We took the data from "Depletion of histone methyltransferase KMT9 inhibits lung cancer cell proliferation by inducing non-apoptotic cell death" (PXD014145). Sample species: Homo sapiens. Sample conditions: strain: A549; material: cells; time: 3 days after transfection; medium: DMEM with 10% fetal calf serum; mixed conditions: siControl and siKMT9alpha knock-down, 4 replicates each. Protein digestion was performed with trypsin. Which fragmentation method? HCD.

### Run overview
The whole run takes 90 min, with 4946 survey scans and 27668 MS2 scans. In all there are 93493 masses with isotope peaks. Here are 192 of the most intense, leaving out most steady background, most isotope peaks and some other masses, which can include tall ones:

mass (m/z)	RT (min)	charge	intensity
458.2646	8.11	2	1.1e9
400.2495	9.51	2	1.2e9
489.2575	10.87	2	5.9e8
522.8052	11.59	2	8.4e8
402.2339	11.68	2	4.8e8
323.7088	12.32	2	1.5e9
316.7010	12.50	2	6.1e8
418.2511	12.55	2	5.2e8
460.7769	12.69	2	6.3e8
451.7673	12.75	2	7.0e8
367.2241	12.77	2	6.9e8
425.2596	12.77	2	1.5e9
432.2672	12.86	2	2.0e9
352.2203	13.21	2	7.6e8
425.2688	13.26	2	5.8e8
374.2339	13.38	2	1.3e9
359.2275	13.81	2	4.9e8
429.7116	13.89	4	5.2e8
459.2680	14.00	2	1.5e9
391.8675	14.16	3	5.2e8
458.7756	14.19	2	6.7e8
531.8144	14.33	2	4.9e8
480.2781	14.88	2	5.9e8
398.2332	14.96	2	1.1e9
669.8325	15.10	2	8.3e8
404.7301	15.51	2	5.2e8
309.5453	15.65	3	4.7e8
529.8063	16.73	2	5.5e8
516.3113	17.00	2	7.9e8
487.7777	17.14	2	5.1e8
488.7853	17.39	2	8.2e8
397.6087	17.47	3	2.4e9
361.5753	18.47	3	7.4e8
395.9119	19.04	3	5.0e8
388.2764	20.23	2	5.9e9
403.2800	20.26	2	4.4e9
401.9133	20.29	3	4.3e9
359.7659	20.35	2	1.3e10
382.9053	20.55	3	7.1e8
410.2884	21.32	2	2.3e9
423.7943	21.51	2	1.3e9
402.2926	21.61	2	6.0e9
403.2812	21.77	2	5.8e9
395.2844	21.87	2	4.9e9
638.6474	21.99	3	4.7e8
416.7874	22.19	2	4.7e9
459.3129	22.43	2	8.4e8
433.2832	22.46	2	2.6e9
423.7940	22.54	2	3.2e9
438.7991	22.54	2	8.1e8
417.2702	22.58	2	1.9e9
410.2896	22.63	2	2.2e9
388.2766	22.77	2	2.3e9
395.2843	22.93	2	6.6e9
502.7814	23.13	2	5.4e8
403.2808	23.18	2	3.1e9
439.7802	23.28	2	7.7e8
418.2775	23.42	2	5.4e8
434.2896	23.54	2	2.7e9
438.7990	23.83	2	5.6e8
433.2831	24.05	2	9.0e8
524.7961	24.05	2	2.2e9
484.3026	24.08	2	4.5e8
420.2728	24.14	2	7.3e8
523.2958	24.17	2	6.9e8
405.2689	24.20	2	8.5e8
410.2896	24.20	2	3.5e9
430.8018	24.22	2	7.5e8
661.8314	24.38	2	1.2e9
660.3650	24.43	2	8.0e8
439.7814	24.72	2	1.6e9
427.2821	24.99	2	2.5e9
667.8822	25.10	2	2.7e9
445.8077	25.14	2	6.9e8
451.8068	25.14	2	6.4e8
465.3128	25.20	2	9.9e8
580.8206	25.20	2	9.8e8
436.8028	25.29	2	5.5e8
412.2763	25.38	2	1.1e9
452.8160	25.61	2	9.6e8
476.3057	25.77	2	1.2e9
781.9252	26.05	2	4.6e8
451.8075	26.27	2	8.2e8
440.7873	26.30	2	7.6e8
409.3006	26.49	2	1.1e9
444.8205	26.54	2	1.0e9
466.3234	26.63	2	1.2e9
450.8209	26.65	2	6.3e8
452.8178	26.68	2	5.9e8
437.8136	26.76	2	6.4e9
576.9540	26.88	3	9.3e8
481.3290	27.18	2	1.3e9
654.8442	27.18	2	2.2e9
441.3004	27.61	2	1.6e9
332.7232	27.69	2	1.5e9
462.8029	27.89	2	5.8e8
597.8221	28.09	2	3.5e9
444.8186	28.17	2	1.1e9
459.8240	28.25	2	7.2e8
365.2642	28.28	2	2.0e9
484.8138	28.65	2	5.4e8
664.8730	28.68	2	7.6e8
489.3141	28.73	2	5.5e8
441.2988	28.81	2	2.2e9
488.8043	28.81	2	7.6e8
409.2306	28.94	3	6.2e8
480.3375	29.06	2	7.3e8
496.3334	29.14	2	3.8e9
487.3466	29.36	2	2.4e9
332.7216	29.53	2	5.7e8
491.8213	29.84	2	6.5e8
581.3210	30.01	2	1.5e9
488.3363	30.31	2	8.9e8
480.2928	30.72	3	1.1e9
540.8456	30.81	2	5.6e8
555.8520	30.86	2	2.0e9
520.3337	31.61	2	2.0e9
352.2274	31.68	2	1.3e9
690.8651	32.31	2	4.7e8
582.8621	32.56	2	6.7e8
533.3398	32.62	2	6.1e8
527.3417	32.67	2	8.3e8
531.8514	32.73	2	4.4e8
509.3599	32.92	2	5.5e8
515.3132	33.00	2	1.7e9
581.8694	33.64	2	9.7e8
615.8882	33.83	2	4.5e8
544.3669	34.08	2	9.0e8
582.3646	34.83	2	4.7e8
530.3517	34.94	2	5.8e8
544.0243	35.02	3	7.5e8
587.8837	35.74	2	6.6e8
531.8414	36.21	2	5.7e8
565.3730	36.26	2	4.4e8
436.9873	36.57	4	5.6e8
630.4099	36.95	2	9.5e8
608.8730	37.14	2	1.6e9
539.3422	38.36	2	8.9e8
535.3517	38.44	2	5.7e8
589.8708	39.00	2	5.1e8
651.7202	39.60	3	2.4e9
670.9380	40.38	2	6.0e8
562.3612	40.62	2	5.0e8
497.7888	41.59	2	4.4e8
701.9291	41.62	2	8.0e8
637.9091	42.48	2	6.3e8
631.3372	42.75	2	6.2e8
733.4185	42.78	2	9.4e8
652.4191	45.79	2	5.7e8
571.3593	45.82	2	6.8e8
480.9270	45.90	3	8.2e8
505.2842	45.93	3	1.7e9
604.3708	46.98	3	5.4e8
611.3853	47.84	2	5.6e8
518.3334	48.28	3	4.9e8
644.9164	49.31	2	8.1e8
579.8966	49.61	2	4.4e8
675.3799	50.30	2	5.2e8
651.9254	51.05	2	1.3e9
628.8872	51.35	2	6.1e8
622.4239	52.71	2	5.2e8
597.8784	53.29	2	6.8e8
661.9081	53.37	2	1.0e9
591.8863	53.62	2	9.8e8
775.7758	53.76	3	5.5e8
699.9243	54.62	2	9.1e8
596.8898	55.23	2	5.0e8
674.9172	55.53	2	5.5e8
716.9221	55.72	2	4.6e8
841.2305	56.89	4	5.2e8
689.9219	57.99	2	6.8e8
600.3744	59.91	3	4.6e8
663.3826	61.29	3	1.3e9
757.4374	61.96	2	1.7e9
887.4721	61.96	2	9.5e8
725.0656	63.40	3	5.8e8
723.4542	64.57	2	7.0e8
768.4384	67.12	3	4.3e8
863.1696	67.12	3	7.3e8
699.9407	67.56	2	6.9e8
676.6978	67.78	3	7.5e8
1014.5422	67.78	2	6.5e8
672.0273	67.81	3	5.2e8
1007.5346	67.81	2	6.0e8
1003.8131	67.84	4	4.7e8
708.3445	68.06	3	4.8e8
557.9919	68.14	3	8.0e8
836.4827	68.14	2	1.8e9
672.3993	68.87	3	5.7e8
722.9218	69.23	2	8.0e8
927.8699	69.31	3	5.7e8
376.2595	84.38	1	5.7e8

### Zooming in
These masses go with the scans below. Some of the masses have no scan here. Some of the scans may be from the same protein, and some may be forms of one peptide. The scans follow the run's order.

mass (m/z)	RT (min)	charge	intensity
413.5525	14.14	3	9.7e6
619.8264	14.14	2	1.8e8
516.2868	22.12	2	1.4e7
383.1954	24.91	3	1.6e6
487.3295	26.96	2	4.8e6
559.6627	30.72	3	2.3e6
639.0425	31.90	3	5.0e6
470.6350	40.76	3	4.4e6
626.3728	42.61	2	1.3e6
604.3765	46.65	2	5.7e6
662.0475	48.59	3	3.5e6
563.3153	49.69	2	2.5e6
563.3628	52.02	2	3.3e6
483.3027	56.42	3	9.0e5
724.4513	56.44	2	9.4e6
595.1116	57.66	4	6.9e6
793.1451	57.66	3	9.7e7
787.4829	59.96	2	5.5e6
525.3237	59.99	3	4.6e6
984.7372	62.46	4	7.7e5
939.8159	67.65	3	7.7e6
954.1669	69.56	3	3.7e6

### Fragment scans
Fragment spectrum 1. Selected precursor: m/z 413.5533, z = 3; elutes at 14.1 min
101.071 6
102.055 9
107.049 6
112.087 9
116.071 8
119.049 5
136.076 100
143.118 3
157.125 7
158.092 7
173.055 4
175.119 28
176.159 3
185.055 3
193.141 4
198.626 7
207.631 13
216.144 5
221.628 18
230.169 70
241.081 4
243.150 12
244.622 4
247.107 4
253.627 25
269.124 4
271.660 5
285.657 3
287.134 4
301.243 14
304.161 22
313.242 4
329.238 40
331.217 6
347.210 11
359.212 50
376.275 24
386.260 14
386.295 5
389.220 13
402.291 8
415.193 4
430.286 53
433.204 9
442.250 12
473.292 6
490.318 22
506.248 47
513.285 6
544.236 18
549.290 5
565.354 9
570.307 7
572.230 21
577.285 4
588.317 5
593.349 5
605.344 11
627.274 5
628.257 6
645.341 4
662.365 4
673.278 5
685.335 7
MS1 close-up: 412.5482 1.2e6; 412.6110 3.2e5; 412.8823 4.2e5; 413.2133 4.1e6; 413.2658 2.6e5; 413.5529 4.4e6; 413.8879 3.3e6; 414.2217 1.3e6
Interpreted peaks: y1 +K[TMT6plex] 376.28 | y2 +N 490.32 | y3 +D 605.34 | y4 +G 662.37 | b1 +[TMT6plex]-E 359.21 | b2 +M[Oxidation] 506.25 | b3 +A 577.29 | y2-NH3 473.29 | y3-NH3 588.32 | y4-NH3 645.34 | b2-CH4SO 442.25 | b3-CH4SO 513.29 | b4-CH4SO 570.31 | b5-CH4SO 685.34 | a1 331.22 | a3 549.29 | E immonium 102.06 | whole tag 230.17
Proposed peptide: [TMT6plex]-EM[Oxidation]AGDNK[TMT6plex]
Probability: 99%
Protein: Stress-70 protein, mitochondrial (HSPA9, P38646)

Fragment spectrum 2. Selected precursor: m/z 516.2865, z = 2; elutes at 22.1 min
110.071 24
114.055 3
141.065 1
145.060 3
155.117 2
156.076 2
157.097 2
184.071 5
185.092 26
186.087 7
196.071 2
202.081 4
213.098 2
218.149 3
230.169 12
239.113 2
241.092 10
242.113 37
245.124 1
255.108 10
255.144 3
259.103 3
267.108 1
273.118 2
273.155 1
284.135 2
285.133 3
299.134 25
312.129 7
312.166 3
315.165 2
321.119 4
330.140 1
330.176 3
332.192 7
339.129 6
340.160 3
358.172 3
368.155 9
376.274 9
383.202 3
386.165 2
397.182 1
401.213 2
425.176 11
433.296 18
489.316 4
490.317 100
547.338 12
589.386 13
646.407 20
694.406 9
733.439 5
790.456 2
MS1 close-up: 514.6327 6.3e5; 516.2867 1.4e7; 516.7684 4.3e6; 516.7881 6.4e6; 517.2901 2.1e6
Interpreted peaks: y1 +K[TMT6plex] 376.27 | y2 +G 433.30 | y3 +G 490.32 | y4 +V 589.39 | y5 +G 646.41 | y6 +S 733.44 | y7 +G 790.46 | b1 +[Acetyl]-A 114.06 | b2 +A 185.09 | b3 +G 242.11 | b4 +G 299.13 | b5 +S 386.17 | b5-H2O 368.16 | b6-H2O 425.18 | a2 157.10 | a5 358.17 | GS internal 145.06 | GGS-H2O internal 184.07 | AGG internal 186.09 | GGS internal 202.08 | GGSG internal 259.10 | AGGS internal 273.12 | whole tag 230.17
Proposed peptide: [Acetyl]-AAGGSGVGGK[TMT6plex]
Probability: 99%
Protein: Ribosome biogenesis protein NOP53 (NOP53, Q9NZM5)

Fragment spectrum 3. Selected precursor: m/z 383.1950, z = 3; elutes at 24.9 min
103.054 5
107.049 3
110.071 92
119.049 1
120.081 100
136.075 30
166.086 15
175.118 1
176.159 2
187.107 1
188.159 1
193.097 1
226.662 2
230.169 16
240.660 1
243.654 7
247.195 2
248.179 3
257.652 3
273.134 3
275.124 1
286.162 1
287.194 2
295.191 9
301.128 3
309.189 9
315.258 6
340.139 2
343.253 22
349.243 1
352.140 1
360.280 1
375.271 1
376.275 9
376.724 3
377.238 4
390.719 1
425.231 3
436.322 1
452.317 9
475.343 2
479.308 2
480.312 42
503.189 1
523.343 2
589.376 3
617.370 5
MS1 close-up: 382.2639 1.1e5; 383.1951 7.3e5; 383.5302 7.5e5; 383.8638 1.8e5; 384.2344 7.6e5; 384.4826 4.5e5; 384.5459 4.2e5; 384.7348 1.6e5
Interpreted peaks: y1 +F 166.09 | b1 +[TMT6plex]-L 343.25 | b2 +H 480.31 | b2 2+ 240.66 | b3 +H 617.37 | b3 2+ 309.19 | b4 2+ +Y 390.72 | b5-H2O 2+ 425.23 | a1 315.26 | a2 452.32 | a3 589.38 | HY-CO internal 273.13 | HH internal 275.12 | HY internal 301.13 | HYSD internal 503.19 | H immonium 110.07 | F immonium 120.08 | Y immonium 136.08 | whole tag 230.17
Proposed peptide: [TMT6plex]-LHHYSDF
Probability: 95%
Protein: U3 small nucleolar RNA-associated protein 18 homolog (UTP18, Q9Y5J1)

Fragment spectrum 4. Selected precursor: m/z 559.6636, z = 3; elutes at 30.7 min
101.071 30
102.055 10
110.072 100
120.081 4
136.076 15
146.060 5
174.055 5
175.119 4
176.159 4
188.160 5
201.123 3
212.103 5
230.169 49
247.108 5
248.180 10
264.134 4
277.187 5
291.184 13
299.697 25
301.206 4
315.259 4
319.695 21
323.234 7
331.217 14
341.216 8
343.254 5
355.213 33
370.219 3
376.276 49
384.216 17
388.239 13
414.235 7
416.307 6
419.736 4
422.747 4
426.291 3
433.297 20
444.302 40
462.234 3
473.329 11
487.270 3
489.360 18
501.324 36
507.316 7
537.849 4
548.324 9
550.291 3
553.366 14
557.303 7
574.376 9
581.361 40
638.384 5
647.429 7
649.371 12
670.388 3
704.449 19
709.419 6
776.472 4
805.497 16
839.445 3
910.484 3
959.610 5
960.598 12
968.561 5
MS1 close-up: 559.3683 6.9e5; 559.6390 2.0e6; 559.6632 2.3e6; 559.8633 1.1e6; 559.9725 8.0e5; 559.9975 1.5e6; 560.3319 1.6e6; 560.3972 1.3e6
Interpreted peaks: y1 +K[TMT6plex] 376.28 | y2 +L 489.36 | y4 +SA 647.43 | y5 +G 704.45 | y6 +T 805.50 | y7 +Y 968.56 | b1 +[TMT6plex]-T 331.22 | b2 +L 444.30 | b3 +H 581.36 | b3 2+ 291.18 | b4 +Q 709.42 | b4 2+ 355.21 | b6 2+ +YT 487.27 | b2-H2O 426.29 | b8-H2O 2+ 550.29 | a2 416.31 | a3 553.37 | Q immonium 101.07 | H immonium 110.07 | Y immonium 136.08 | whole tag 230.17
Proposed peptide: [TMT6plex]-TLHQYTGSALK[TMT6plex]
Probability: 99%
Protein: E3 ubiquitin-protein ligase UBR2 (UBR2, Q8IWV8)

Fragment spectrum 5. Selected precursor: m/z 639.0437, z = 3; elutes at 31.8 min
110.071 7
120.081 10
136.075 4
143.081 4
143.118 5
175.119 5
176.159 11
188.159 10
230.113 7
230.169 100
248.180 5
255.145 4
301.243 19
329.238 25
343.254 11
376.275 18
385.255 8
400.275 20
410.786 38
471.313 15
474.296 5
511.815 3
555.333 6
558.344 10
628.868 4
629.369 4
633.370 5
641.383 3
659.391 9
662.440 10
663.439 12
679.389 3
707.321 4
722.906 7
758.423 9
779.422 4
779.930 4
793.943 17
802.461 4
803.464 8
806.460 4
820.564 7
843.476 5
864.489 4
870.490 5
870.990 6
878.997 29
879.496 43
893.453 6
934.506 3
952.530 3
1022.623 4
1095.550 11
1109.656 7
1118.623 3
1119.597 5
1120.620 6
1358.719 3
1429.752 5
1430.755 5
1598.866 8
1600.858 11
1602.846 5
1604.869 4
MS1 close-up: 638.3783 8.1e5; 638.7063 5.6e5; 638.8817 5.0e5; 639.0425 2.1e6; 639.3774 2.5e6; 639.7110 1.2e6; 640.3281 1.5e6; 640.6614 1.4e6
Interpreted peaks: y1 +K[TMT6plex] 376.28 | y3 +SK[TMT6plex] 820.56 | y3 2+ 410.79 | y5 +SD 1022.62 | y5 2+ 511.82 | y6 +S 1109.66 | y6 2+ 555.33 | y7 2+ +F 628.87 | y8 2+ +T 679.39 | y9 2+ +S 722.91 | y10 2+ +A 758.42 | y11 2+ +A 793.94 | b1 +[TMT6plex]-V 329.24 | b2 +A 400.28 | b3 +A 471.31 | b4 +S 558.34 | b5 +T 659.39 | b6 +F 806.46 | b9 +SSD 1095.55 | b5-H2O 641.38 | a1 301.24 | precursor-NH3 3+ 633.37 | AAS internal 230.11 | F immonium 120.08 | whole tag 230.17 | y7 2+ M+1 629.37
Proposed peptide: [TMT6plex]-VAASTFSSDSK[TMT6plex]K[TMT6plex]
Probability: 99%
Protein: U3 small nucleolar RNA-associated protein 18 homolog (UTP18, Q9Y5J1)

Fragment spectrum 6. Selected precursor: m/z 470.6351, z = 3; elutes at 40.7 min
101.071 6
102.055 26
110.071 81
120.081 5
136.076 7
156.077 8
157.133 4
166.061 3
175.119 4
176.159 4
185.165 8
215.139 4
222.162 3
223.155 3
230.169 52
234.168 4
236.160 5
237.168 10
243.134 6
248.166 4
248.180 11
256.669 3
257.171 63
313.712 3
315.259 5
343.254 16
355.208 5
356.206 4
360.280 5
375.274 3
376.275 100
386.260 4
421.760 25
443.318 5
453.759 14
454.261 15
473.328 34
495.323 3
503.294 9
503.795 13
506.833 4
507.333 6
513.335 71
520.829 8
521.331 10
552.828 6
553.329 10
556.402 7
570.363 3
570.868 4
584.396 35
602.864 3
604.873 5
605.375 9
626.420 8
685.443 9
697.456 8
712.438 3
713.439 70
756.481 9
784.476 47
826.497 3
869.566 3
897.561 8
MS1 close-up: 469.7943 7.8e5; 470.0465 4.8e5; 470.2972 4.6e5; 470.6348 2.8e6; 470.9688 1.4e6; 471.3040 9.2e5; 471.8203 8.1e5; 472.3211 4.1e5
Interpreted peaks: y1 +K[TMT6plex] 376.28 | y2 +H 513.34 | y2 2+ 257.17 | y3 +I 626.42 | y3 2+ 313.71 | y4 +A 697.46 | y5 +E 826.50 | b1 +[TMT6plex]-L 343.25 | b3 +QL 584.40 | b4 +E 713.44 | b5 +A 784.48 | b6 +I 897.56 | y2-H2O 495.32 | a1 315.26 | a2 443.32 | a3 556.40 | a4 685.44 | a5 756.48 | a6 869.57 | LE-CO internal 215.14 | LE internal 243.13 | Q immonium 101.07 | E immonium 102.06 | H immonium 110.07 | whole tag 230.17
Proposed peptide: [TMT6plex]-LQLEAIHK[TMT6plex]
Probability: 99%
Protein: General transcription factor 3C polypeptide 2 (GTF3C2, Q8WUA4)

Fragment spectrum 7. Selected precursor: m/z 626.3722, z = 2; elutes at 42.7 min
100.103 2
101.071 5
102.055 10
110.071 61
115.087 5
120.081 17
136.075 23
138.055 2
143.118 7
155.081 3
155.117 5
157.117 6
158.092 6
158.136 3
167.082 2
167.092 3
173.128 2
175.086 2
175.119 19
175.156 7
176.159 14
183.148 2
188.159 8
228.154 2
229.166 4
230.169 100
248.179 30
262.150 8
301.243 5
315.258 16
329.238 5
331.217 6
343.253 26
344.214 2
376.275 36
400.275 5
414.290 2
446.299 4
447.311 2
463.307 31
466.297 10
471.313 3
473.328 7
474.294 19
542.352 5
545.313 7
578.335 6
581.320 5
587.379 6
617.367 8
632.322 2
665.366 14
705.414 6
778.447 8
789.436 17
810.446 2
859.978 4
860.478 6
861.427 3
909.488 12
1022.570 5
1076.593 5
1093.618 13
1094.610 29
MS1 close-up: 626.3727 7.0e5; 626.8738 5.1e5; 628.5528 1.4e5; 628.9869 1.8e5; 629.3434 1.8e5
Interpreted peaks: y1 +K[TMT6plex] 376.28 | y2 +S 463.31 | y3 +D 578.34 | y4 +S 665.37 | y5 +L 778.45 | y6 +M 909.49 | b1 +[TMT6plex]-L 343.25 | b2 +M 474.29 | b3 +L 587.38 | b5 +SD 789.44 | a1 315.26 | a2 446.30 | precursor-H2O 2+ 617.37 | whole tag 230.17
Proposed peptide: [TMT6plex]-LMLSDSK[TMT6plex]
Probability: 99%
Protein: E3 ubiquitin-protein ligase UBR2 (UBR2, Q8IWV8)

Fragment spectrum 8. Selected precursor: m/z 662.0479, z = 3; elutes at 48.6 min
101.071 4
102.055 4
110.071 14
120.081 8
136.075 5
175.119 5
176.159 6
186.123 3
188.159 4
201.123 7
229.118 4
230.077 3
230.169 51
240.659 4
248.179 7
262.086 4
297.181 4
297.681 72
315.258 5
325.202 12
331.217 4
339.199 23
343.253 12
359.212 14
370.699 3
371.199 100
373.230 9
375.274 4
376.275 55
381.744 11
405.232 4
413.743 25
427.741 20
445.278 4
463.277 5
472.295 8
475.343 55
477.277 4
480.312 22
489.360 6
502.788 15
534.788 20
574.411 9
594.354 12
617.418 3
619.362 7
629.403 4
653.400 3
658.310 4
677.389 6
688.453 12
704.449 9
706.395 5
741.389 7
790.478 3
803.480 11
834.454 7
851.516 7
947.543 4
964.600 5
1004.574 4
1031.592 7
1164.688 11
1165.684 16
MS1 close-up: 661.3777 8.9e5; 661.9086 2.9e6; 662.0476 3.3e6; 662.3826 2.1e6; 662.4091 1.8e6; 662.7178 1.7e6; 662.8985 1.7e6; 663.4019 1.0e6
Interpreted peaks: y1 +K[TMT6plex] 376.28 | y2 +V 475.34 | y3 +V 574.41 | y4 +N 688.45 | y5 +D 803.48 | y7 +DL 1031.59 | b1 +[TMT6plex]-L 343.25 | b2 +H 480.31 | b2 2+ 240.66 | b3 +N 594.35 | b3 2+ 297.68 | b4 +M[Oxidation] 741.39 | b4 2+ 371.20 | b5 2+ +I 427.74 | b6 2+ +V 477.28 | b7 2+ +D 534.79 | b4-CH4SO 677.39 | b5-CH4SO 790.48 | b7-CH4SO 1004.57 | a1 315.26 | DL-CO internal 201.12 | DL internal 229.12 | DN internal 230.08 | NM[Oxidation] internal 262.09 | H immonium 110.07 | whole tag 230.17
Proposed peptide: [TMT6plex]-LHNM[Oxidation]IVDLDNVVK[TMT6plex]
Probability: 99%
Protein: MICOS complex subunit MIC60 (IMMT, Q16891)

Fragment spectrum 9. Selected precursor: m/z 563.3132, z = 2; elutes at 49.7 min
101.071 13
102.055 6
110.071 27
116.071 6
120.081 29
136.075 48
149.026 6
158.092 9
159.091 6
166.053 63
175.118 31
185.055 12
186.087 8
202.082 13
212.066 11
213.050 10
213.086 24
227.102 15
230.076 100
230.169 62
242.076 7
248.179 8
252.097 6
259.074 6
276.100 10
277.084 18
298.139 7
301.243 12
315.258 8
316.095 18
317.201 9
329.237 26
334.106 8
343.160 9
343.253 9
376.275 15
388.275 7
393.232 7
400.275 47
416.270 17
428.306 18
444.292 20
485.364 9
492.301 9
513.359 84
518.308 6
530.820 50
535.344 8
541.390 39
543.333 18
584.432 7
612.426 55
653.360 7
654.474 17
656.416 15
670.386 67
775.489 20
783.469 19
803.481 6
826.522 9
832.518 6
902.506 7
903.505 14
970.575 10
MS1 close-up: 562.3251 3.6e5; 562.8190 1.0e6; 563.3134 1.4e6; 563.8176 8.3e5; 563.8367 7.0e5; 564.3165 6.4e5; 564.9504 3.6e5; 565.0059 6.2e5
Interpreted peaks: y1 +M[Oxidation] 166.05 | b1 +[TMT6plex]-V 329.24 | b2 +A 400.28 | b3 +L 513.36 | b4 +V 612.43 | b5 +Y 775.49 | b6 +G 832.52 | y1-CH4SO 102.06 | y2-H2O 276.10 | y2-NH3 277.08 | y3-NH3 334.11 | a1 301.24 | a3 485.36 | a4 584.43 | Q immonium 101.07 | Y immonium 136.08 | whole tag 230.17
Proposed peptide: [TMT6plex]-VALVYGQM[Oxidation]
Probability: 99%
Protein: ATP synthase F(1) complex subunit beta, mitochondrial (ATP5F1B, P06576)

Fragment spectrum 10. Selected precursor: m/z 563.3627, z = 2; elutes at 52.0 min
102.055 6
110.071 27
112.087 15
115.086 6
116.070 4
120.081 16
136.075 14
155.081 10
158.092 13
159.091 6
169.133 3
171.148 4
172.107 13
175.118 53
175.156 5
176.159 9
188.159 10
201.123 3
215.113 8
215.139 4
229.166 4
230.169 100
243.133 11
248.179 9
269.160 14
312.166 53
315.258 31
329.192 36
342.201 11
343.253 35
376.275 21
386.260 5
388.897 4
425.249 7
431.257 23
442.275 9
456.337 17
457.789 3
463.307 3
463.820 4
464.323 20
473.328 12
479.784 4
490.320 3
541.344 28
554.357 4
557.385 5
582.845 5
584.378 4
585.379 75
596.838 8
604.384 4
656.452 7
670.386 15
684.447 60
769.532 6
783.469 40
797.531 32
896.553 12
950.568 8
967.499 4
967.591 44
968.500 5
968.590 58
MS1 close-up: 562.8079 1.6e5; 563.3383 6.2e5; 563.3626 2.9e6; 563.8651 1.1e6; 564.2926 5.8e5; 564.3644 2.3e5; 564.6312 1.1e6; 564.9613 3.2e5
Interpreted peaks: y1 +R 175.12 | y3 +PG 329.19 | y4 +L 442.28 | y5 +V 541.34 | y6 +E 670.39 | y7 +L 783.47 | b1 +[TMT6plex]-I 343.25 | b2 +L 456.34 | b3 +E 585.38 | b4 +V 684.45 | b5 +L 797.53 | y1-NH3 158.09 | y2-NH3 215.11 | y3-NH3 312.17 | y4-NH3 425.25 | a1 315.26 | a3 557.39 | a4 656.45 | a5 769.53 | precursor-H2O 2+ 554.36 | PG internal 155.08 | LE-CO internal 215.14 | LE internal 243.13 | LEV internal 342.20 | E immonium 102.06 | R-NH3 immonium 112.09 | whole tag 230.17
Proposed peptide: [TMT6plex]-ILEVLPGR
Probability: 99%
Protein: rRNA methyltransferase 2, mitochondrial (MRM2, Q9UI43)

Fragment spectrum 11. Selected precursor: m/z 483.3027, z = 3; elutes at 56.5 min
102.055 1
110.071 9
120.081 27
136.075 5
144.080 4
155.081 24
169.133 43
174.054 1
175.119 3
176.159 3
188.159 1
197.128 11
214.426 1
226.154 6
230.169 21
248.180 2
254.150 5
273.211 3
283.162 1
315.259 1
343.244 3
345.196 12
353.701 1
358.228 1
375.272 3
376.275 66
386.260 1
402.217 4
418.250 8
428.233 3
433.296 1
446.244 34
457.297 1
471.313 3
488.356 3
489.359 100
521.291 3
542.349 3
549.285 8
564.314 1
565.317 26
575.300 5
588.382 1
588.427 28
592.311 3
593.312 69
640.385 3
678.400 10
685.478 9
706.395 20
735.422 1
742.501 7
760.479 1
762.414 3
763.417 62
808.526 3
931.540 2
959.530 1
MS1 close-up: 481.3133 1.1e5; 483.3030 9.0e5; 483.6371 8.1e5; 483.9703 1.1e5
Interpreted peaks: y1 +K[TMT6plex] 376.28 | y2 +L 489.36 | y3 +V 588.43 | y4 +P 685.48 | y4 2+ 343.24 | y5 +G 742.50 | b1 +[TMT6plex]-D 345.20 | b2 +T 446.24 | b3 +F 593.31 | b4 +L 706.40 | b5 +G 763.42 | b7 +PV 959.53 | b2-H2O 428.23 | b3-H2O 575.30 | a2 418.25 | a3 565.32 | a4 678.40 | a5 735.42 | a7 931.54 | GP internal 155.08 | PV-CO internal 169.13 | PV internal 197.13 | GPV internal 254.15 | F immonium 120.08 | whole tag 230.17
Proposed peptide: [TMT6plex]-DTFLGPVLK[TMT6plex]
Probability: 99%
Protein: Nucleolar complex protein 2 homolog (NOC2L, Q9Y3T9)

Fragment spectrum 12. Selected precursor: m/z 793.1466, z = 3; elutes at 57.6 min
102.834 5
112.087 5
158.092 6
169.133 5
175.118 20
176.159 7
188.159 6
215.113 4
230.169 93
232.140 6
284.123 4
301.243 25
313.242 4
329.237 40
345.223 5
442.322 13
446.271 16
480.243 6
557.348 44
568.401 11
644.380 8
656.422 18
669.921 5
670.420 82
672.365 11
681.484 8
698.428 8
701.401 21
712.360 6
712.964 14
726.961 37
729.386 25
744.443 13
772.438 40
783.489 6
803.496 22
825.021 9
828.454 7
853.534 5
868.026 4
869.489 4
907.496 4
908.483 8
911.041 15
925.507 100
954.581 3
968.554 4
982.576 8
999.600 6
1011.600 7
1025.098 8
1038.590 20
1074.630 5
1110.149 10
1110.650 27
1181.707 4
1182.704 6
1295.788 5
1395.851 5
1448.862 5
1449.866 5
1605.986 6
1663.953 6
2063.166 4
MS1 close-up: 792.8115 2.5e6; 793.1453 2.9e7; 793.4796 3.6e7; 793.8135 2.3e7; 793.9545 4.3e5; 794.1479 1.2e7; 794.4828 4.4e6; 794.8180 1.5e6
Interpreted peaks: y1 +R 175.12 | y2 +G 232.14 | y3 +L 345.22 | y4 +T 446.27 | y6 +PE 672.37 | y7 +G 729.39 | y8 +V 828.45 | y9 +P 925.51 | y10 +I 1038.59 | y11 +K[TMT6plex] 1395.85 | y11 2+ 698.43 | y13 +PI 1605.99 | y13 2+ 803.50 | y16 2+ +SGA 911.04 | y17 2+ +D 968.55 | y18 2+ +L 1025.10 | b1 +[TMT6plex]-V 329.24 | b2 +L 442.32 | b3 +D 557.35 | b4 +S 644.38 | b5 +G 701.40 | b6 +A 772.44 | b7 +P 869.49 | b8 +I 982.58 | b9 2+ +K[TMT6plex] 670.42 | b10 2+ +I 726.96 | b12 2+ +PV 825.02 | b13 2+ +G 853.53 | y1-NH3 158.09 | y2-NH3 215.11 | y7-NH3 712.36 | y9-H2O 907.50 | y9-NH3 908.48 | a1 301.24 | a6 744.44 | a8 954.58 | GPE internal 284.12 | PVGPE internal 480.24 | PIK[TMT6plex] internal 568.40 | PIK[TMT6plex]I internal 681.48 | R-NH3 immonium 112.09 | whole tag 230.17
Proposed peptide: [TMT6plex]-VLDSGAPIK[TMT6plex]IPVGPETLGR
Probability: 99%
Protein: ATP synthase F(1) complex subunit beta, mitochondrial (ATP5F1B, P06576)

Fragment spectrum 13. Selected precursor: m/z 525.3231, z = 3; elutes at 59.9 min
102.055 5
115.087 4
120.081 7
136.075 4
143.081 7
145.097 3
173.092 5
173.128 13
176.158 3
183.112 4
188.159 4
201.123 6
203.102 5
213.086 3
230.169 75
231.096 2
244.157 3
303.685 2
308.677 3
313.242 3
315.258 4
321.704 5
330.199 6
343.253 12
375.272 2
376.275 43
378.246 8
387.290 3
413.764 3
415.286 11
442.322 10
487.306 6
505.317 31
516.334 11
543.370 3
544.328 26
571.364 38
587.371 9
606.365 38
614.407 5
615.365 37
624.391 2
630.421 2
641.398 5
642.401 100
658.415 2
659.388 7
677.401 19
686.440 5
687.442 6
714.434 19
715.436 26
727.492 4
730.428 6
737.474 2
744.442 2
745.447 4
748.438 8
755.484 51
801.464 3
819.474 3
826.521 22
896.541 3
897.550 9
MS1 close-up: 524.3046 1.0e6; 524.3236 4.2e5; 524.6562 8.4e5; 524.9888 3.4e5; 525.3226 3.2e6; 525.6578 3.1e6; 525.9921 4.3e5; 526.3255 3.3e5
Interpreted peaks: y1 +K[TMT6plex] 376.28 | y2 +E 505.32 | y3 +T 606.37 | y3 2+ 303.69 | y4 +A 677.40 | y5 +A 748.44 | y6 +A 819.47 | b1 +[TMT6plex]-L 343.25 | b2 +V 442.32 | b3 +E 571.36 | b4 +A 642.40 | b5 +L 755.48 | b6 +A 826.52 | b7 +A 897.55 | y2-H2O 487.31 | y2-H2O 2+ 244.16 | y4-H2O 659.39 | y4-H2O 2+ 330.20 | y5-H2O 730.43 | y6-H2O 801.46 | b4-H2O 624.39 | b5-H2O 737.47 | a1 315.26 | a3 543.37 | a4 614.41 | a5 727.49 | AA-CO internal 115.09 | AA internal 143.08 | AT-CO internal 145.10 | AT internal 173.09 | TE-CO internal 203.10 | TE-H2O internal 213.09 | TE internal 231.10 | E immonium 102.06 | whole tag 230.17
Proposed peptide: [TMT6plex]-LVEALAAATEK[TMT6plex]
Probability: 99%
Protein: Tudor-interacting repair regulator protein (NUDT16L1, Q9BRJ7)

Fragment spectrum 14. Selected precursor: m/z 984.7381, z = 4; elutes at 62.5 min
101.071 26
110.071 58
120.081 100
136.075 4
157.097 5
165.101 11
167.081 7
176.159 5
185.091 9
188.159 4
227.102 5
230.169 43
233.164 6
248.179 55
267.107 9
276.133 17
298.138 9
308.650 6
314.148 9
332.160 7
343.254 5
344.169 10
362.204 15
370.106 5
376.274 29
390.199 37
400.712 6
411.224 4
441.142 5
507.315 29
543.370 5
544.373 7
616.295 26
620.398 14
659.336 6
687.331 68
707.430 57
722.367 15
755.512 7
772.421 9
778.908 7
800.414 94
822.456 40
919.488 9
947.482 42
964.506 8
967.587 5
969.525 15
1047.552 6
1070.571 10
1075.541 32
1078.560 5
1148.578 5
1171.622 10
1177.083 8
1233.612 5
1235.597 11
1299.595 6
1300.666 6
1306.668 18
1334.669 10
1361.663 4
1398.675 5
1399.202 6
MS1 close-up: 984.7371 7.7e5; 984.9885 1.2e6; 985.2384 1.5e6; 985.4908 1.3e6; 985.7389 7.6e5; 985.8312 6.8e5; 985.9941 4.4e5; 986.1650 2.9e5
Interpreted peaks: nothing assigned
Proposed peptide: unassigned

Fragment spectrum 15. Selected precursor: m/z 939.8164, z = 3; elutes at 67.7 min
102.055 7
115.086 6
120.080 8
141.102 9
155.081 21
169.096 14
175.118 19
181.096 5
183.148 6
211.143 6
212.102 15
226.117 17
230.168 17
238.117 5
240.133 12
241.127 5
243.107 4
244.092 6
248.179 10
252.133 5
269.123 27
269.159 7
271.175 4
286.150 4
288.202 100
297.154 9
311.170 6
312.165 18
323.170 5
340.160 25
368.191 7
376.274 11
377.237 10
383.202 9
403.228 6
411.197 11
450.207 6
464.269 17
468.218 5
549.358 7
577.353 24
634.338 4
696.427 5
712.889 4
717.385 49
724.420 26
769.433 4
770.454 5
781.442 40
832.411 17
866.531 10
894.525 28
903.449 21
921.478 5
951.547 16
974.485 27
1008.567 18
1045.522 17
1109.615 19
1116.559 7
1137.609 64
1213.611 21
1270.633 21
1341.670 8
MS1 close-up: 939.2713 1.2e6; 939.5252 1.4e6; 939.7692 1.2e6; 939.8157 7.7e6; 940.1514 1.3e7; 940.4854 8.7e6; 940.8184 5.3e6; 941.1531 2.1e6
Interpreted peaks: y1 +R 175.12 | y2 +L 288.20 | y3 +D 403.23 | y7 717.39 | y8 +D 832.41 | y9 +A 903.45 | y10 +A 974.49 | y11 +A 1045.52 | y12 +A 1116.56 | y13 +P 1213.61 | y14 +G 1270.63 | y15 +A 1341.67 | b1 +[TMT6plex]-F 377.24 | b2 +S 464.27 | b3 +L 577.35 | b4 +F 724.42 | b5 +G 781.44 | b6 +L 894.53 | b7 +G 951.55 | b8 +G 1008.57 | b9 +E 1137.61 | y2-NH3 271.18 | a3 549.36 | a4 696.43 | a6 866.53 | a9 1109.62 | PA-CO internal 141.10 | PG internal 155.08 | PA internal 169.10 | PGG internal 212.10 | AGP internal 226.12 | PAA internal 240.13 | GGGA internal 243.11 | GGE internal 244.09 | PGGG internal 269.12 | AAGP internal 297.15 | PAAA internal 311.17 | PGGGA internal 340.16 | PGGGAA internal 411.20 | E immonium 102.06 | F immonium 120.08 | whole tag 230.17
Proposed peptide: [TMT6plex]-FSLFGLGGEPGGGAAGPAAAADGGTVDLR
Probability: 99%
Protein: Golgi-resident adenosine 3',5'-bisphosphate 3'-phosphatase (BPNT2, Q9NX62)

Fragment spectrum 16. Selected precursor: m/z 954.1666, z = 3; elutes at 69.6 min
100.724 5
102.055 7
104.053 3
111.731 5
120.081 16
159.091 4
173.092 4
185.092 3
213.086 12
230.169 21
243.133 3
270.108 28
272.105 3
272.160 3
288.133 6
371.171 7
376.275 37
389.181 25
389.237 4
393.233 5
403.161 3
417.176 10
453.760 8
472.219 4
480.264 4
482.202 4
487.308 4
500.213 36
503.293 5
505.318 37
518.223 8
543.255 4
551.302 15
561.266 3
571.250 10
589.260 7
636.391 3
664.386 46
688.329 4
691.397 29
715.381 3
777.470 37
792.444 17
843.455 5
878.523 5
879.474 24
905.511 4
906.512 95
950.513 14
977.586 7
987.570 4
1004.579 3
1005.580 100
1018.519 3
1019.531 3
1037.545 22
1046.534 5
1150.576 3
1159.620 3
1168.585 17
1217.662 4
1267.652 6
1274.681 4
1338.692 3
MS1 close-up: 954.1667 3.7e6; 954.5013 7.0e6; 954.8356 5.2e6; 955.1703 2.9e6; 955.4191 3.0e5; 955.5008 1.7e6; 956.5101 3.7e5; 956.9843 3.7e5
Interpreted peaks: y1 +K[TMT6plex] 376.28 | y2 +E 505.32 | y3 +W 691.40 | y4 +T 792.44 | y5 +S 879.47 | y6 +A 950.51 | y7 +S 1037.55 | y8 +M 1168.59 | y9 +V 1267.65 | y10 +A 1338.69 | b1 +[TMT6plex]-Y 393.23 | b2 +S 480.26 | b3 +A 551.30 | b4 +L 664.39 | b5 +I 777.47 | b6 +E 906.51 | b7 +V 1005.58 | b9 +PD 1217.66 | b10 +G 1274.68 | y2-H2O 487.31 | y7-H2O 1019.53 | y8-H2O 1150.58 | b7-H2O 987.57 | a4 636.39 | a6 878.52 | a7 977.59 | TA internal 173.09 | PD-CO internal 185.09 | PD internal 213.09 | IE internal 243.13 | PDG internal 270.11 | SAL internal 272.16 | TW internal 288.13 | TWE internal 417.18 | PDGFT internal 518.22 | PDGFTA internal 589.26 | E immonium 102.06 | M immonium 104.05 | F immonium 120.08 | W immonium 159.09 | whole tag 230.17
Proposed peptide: [TMT6plex]-YSALIEVPDGFTAVMSASTWEK[TMT6plex]
Probability: 99%
Protein: Aminopeptidase B (RNPEP, Q9H4A4)

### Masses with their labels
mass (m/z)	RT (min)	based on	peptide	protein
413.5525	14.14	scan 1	[TMT6plex]-EM[Oxidation]AGDNK[TMT6plex]	HSPA9
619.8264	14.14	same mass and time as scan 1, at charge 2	[TMT6plex]-EM[Oxidation]AGDNK[TMT6plex]	HSPA9
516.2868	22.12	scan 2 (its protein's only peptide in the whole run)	[Acetyl]-AAGGSGVGGK[TMT6plex]	NOP53 (rests on one peptide)
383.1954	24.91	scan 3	[TMT6plex]-LHHYSDF	UTP18
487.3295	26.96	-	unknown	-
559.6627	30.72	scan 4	[TMT6plex]-TLHQYTGSALK[TMT6plex]	UBR2
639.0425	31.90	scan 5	[TMT6plex]-VAASTFSSDSK[TMT6plex]K[TMT6plex]	UTP18
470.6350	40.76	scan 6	[TMT6plex]-LQLEAIHK[TMT6plex]	GTF3C2
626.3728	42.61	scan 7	[TMT6plex]-LMLSDSK[TMT6plex]	UBR2
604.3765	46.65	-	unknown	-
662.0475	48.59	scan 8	[TMT6plex]-LHNM[Oxidation]IVDLDNVVK[TMT6plex]	IMMT
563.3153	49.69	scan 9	[TMT6plex]-VALVYGQM[Oxidation]	ATP5F1B
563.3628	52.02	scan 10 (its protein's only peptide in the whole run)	[TMT6plex]-ILEVLPGR	MRM2 (rests on one peptide)
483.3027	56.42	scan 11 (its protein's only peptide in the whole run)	[TMT6plex]-DTFLGPVLK[TMT6plex]	NOC2L (rests on one peptide)
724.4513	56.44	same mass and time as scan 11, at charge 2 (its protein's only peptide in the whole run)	[TMT6plex]-DTFLGPVLK[TMT6plex]	NOC2L (rests on one peptide)
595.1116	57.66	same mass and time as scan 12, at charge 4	[TMT6plex]-VLDSGAPIK[TMT6plex]IPVGPETLGR	ATP5F1B
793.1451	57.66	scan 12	[TMT6plex]-VLDSGAPIK[TMT6plex]IPVGPETLGR	ATP5F1B
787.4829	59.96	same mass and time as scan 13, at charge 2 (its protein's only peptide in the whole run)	[TMT6plex]-LVEALAAATEK[TMT6plex]	NUDT16L1 (rests on one peptide)
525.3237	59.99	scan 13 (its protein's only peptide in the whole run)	[TMT6plex]-LVEALAAATEK[TMT6plex]	NUDT16L1 (rests on one peptide)
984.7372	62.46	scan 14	unknown	-
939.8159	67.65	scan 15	[TMT6plex]-FSLFGLGGEPGGGAAGPAAAADGGTVDLR	BPNT2
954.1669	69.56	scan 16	[TMT6plex]-YSALIEVPDGFTAVMSASTWEK[TMT6plex]	RNPEP

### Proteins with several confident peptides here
- Scans 3 and 5: 2 peptides of U3 small nucleolar RNA-associated protein 18 homolog (UTP18, Q9Y5J1). These scans cover residues 385-396 and 550-556 of its 556 residues.
- Scans 4 and 7: 2 peptides of E3 ubiquitin-protein ligase UBR2 (UBR2, Q8IWV8). These scans cover residues 355-361 and 1486-1496 of its 1755 residues.
- Scans 9 and 12: 2 peptides of ATP synthase F(1) complex subunit beta, mitochondrial (ATP5F1B, P06576). These scans cover residues 125-143 and 265-272 of its 529 residues.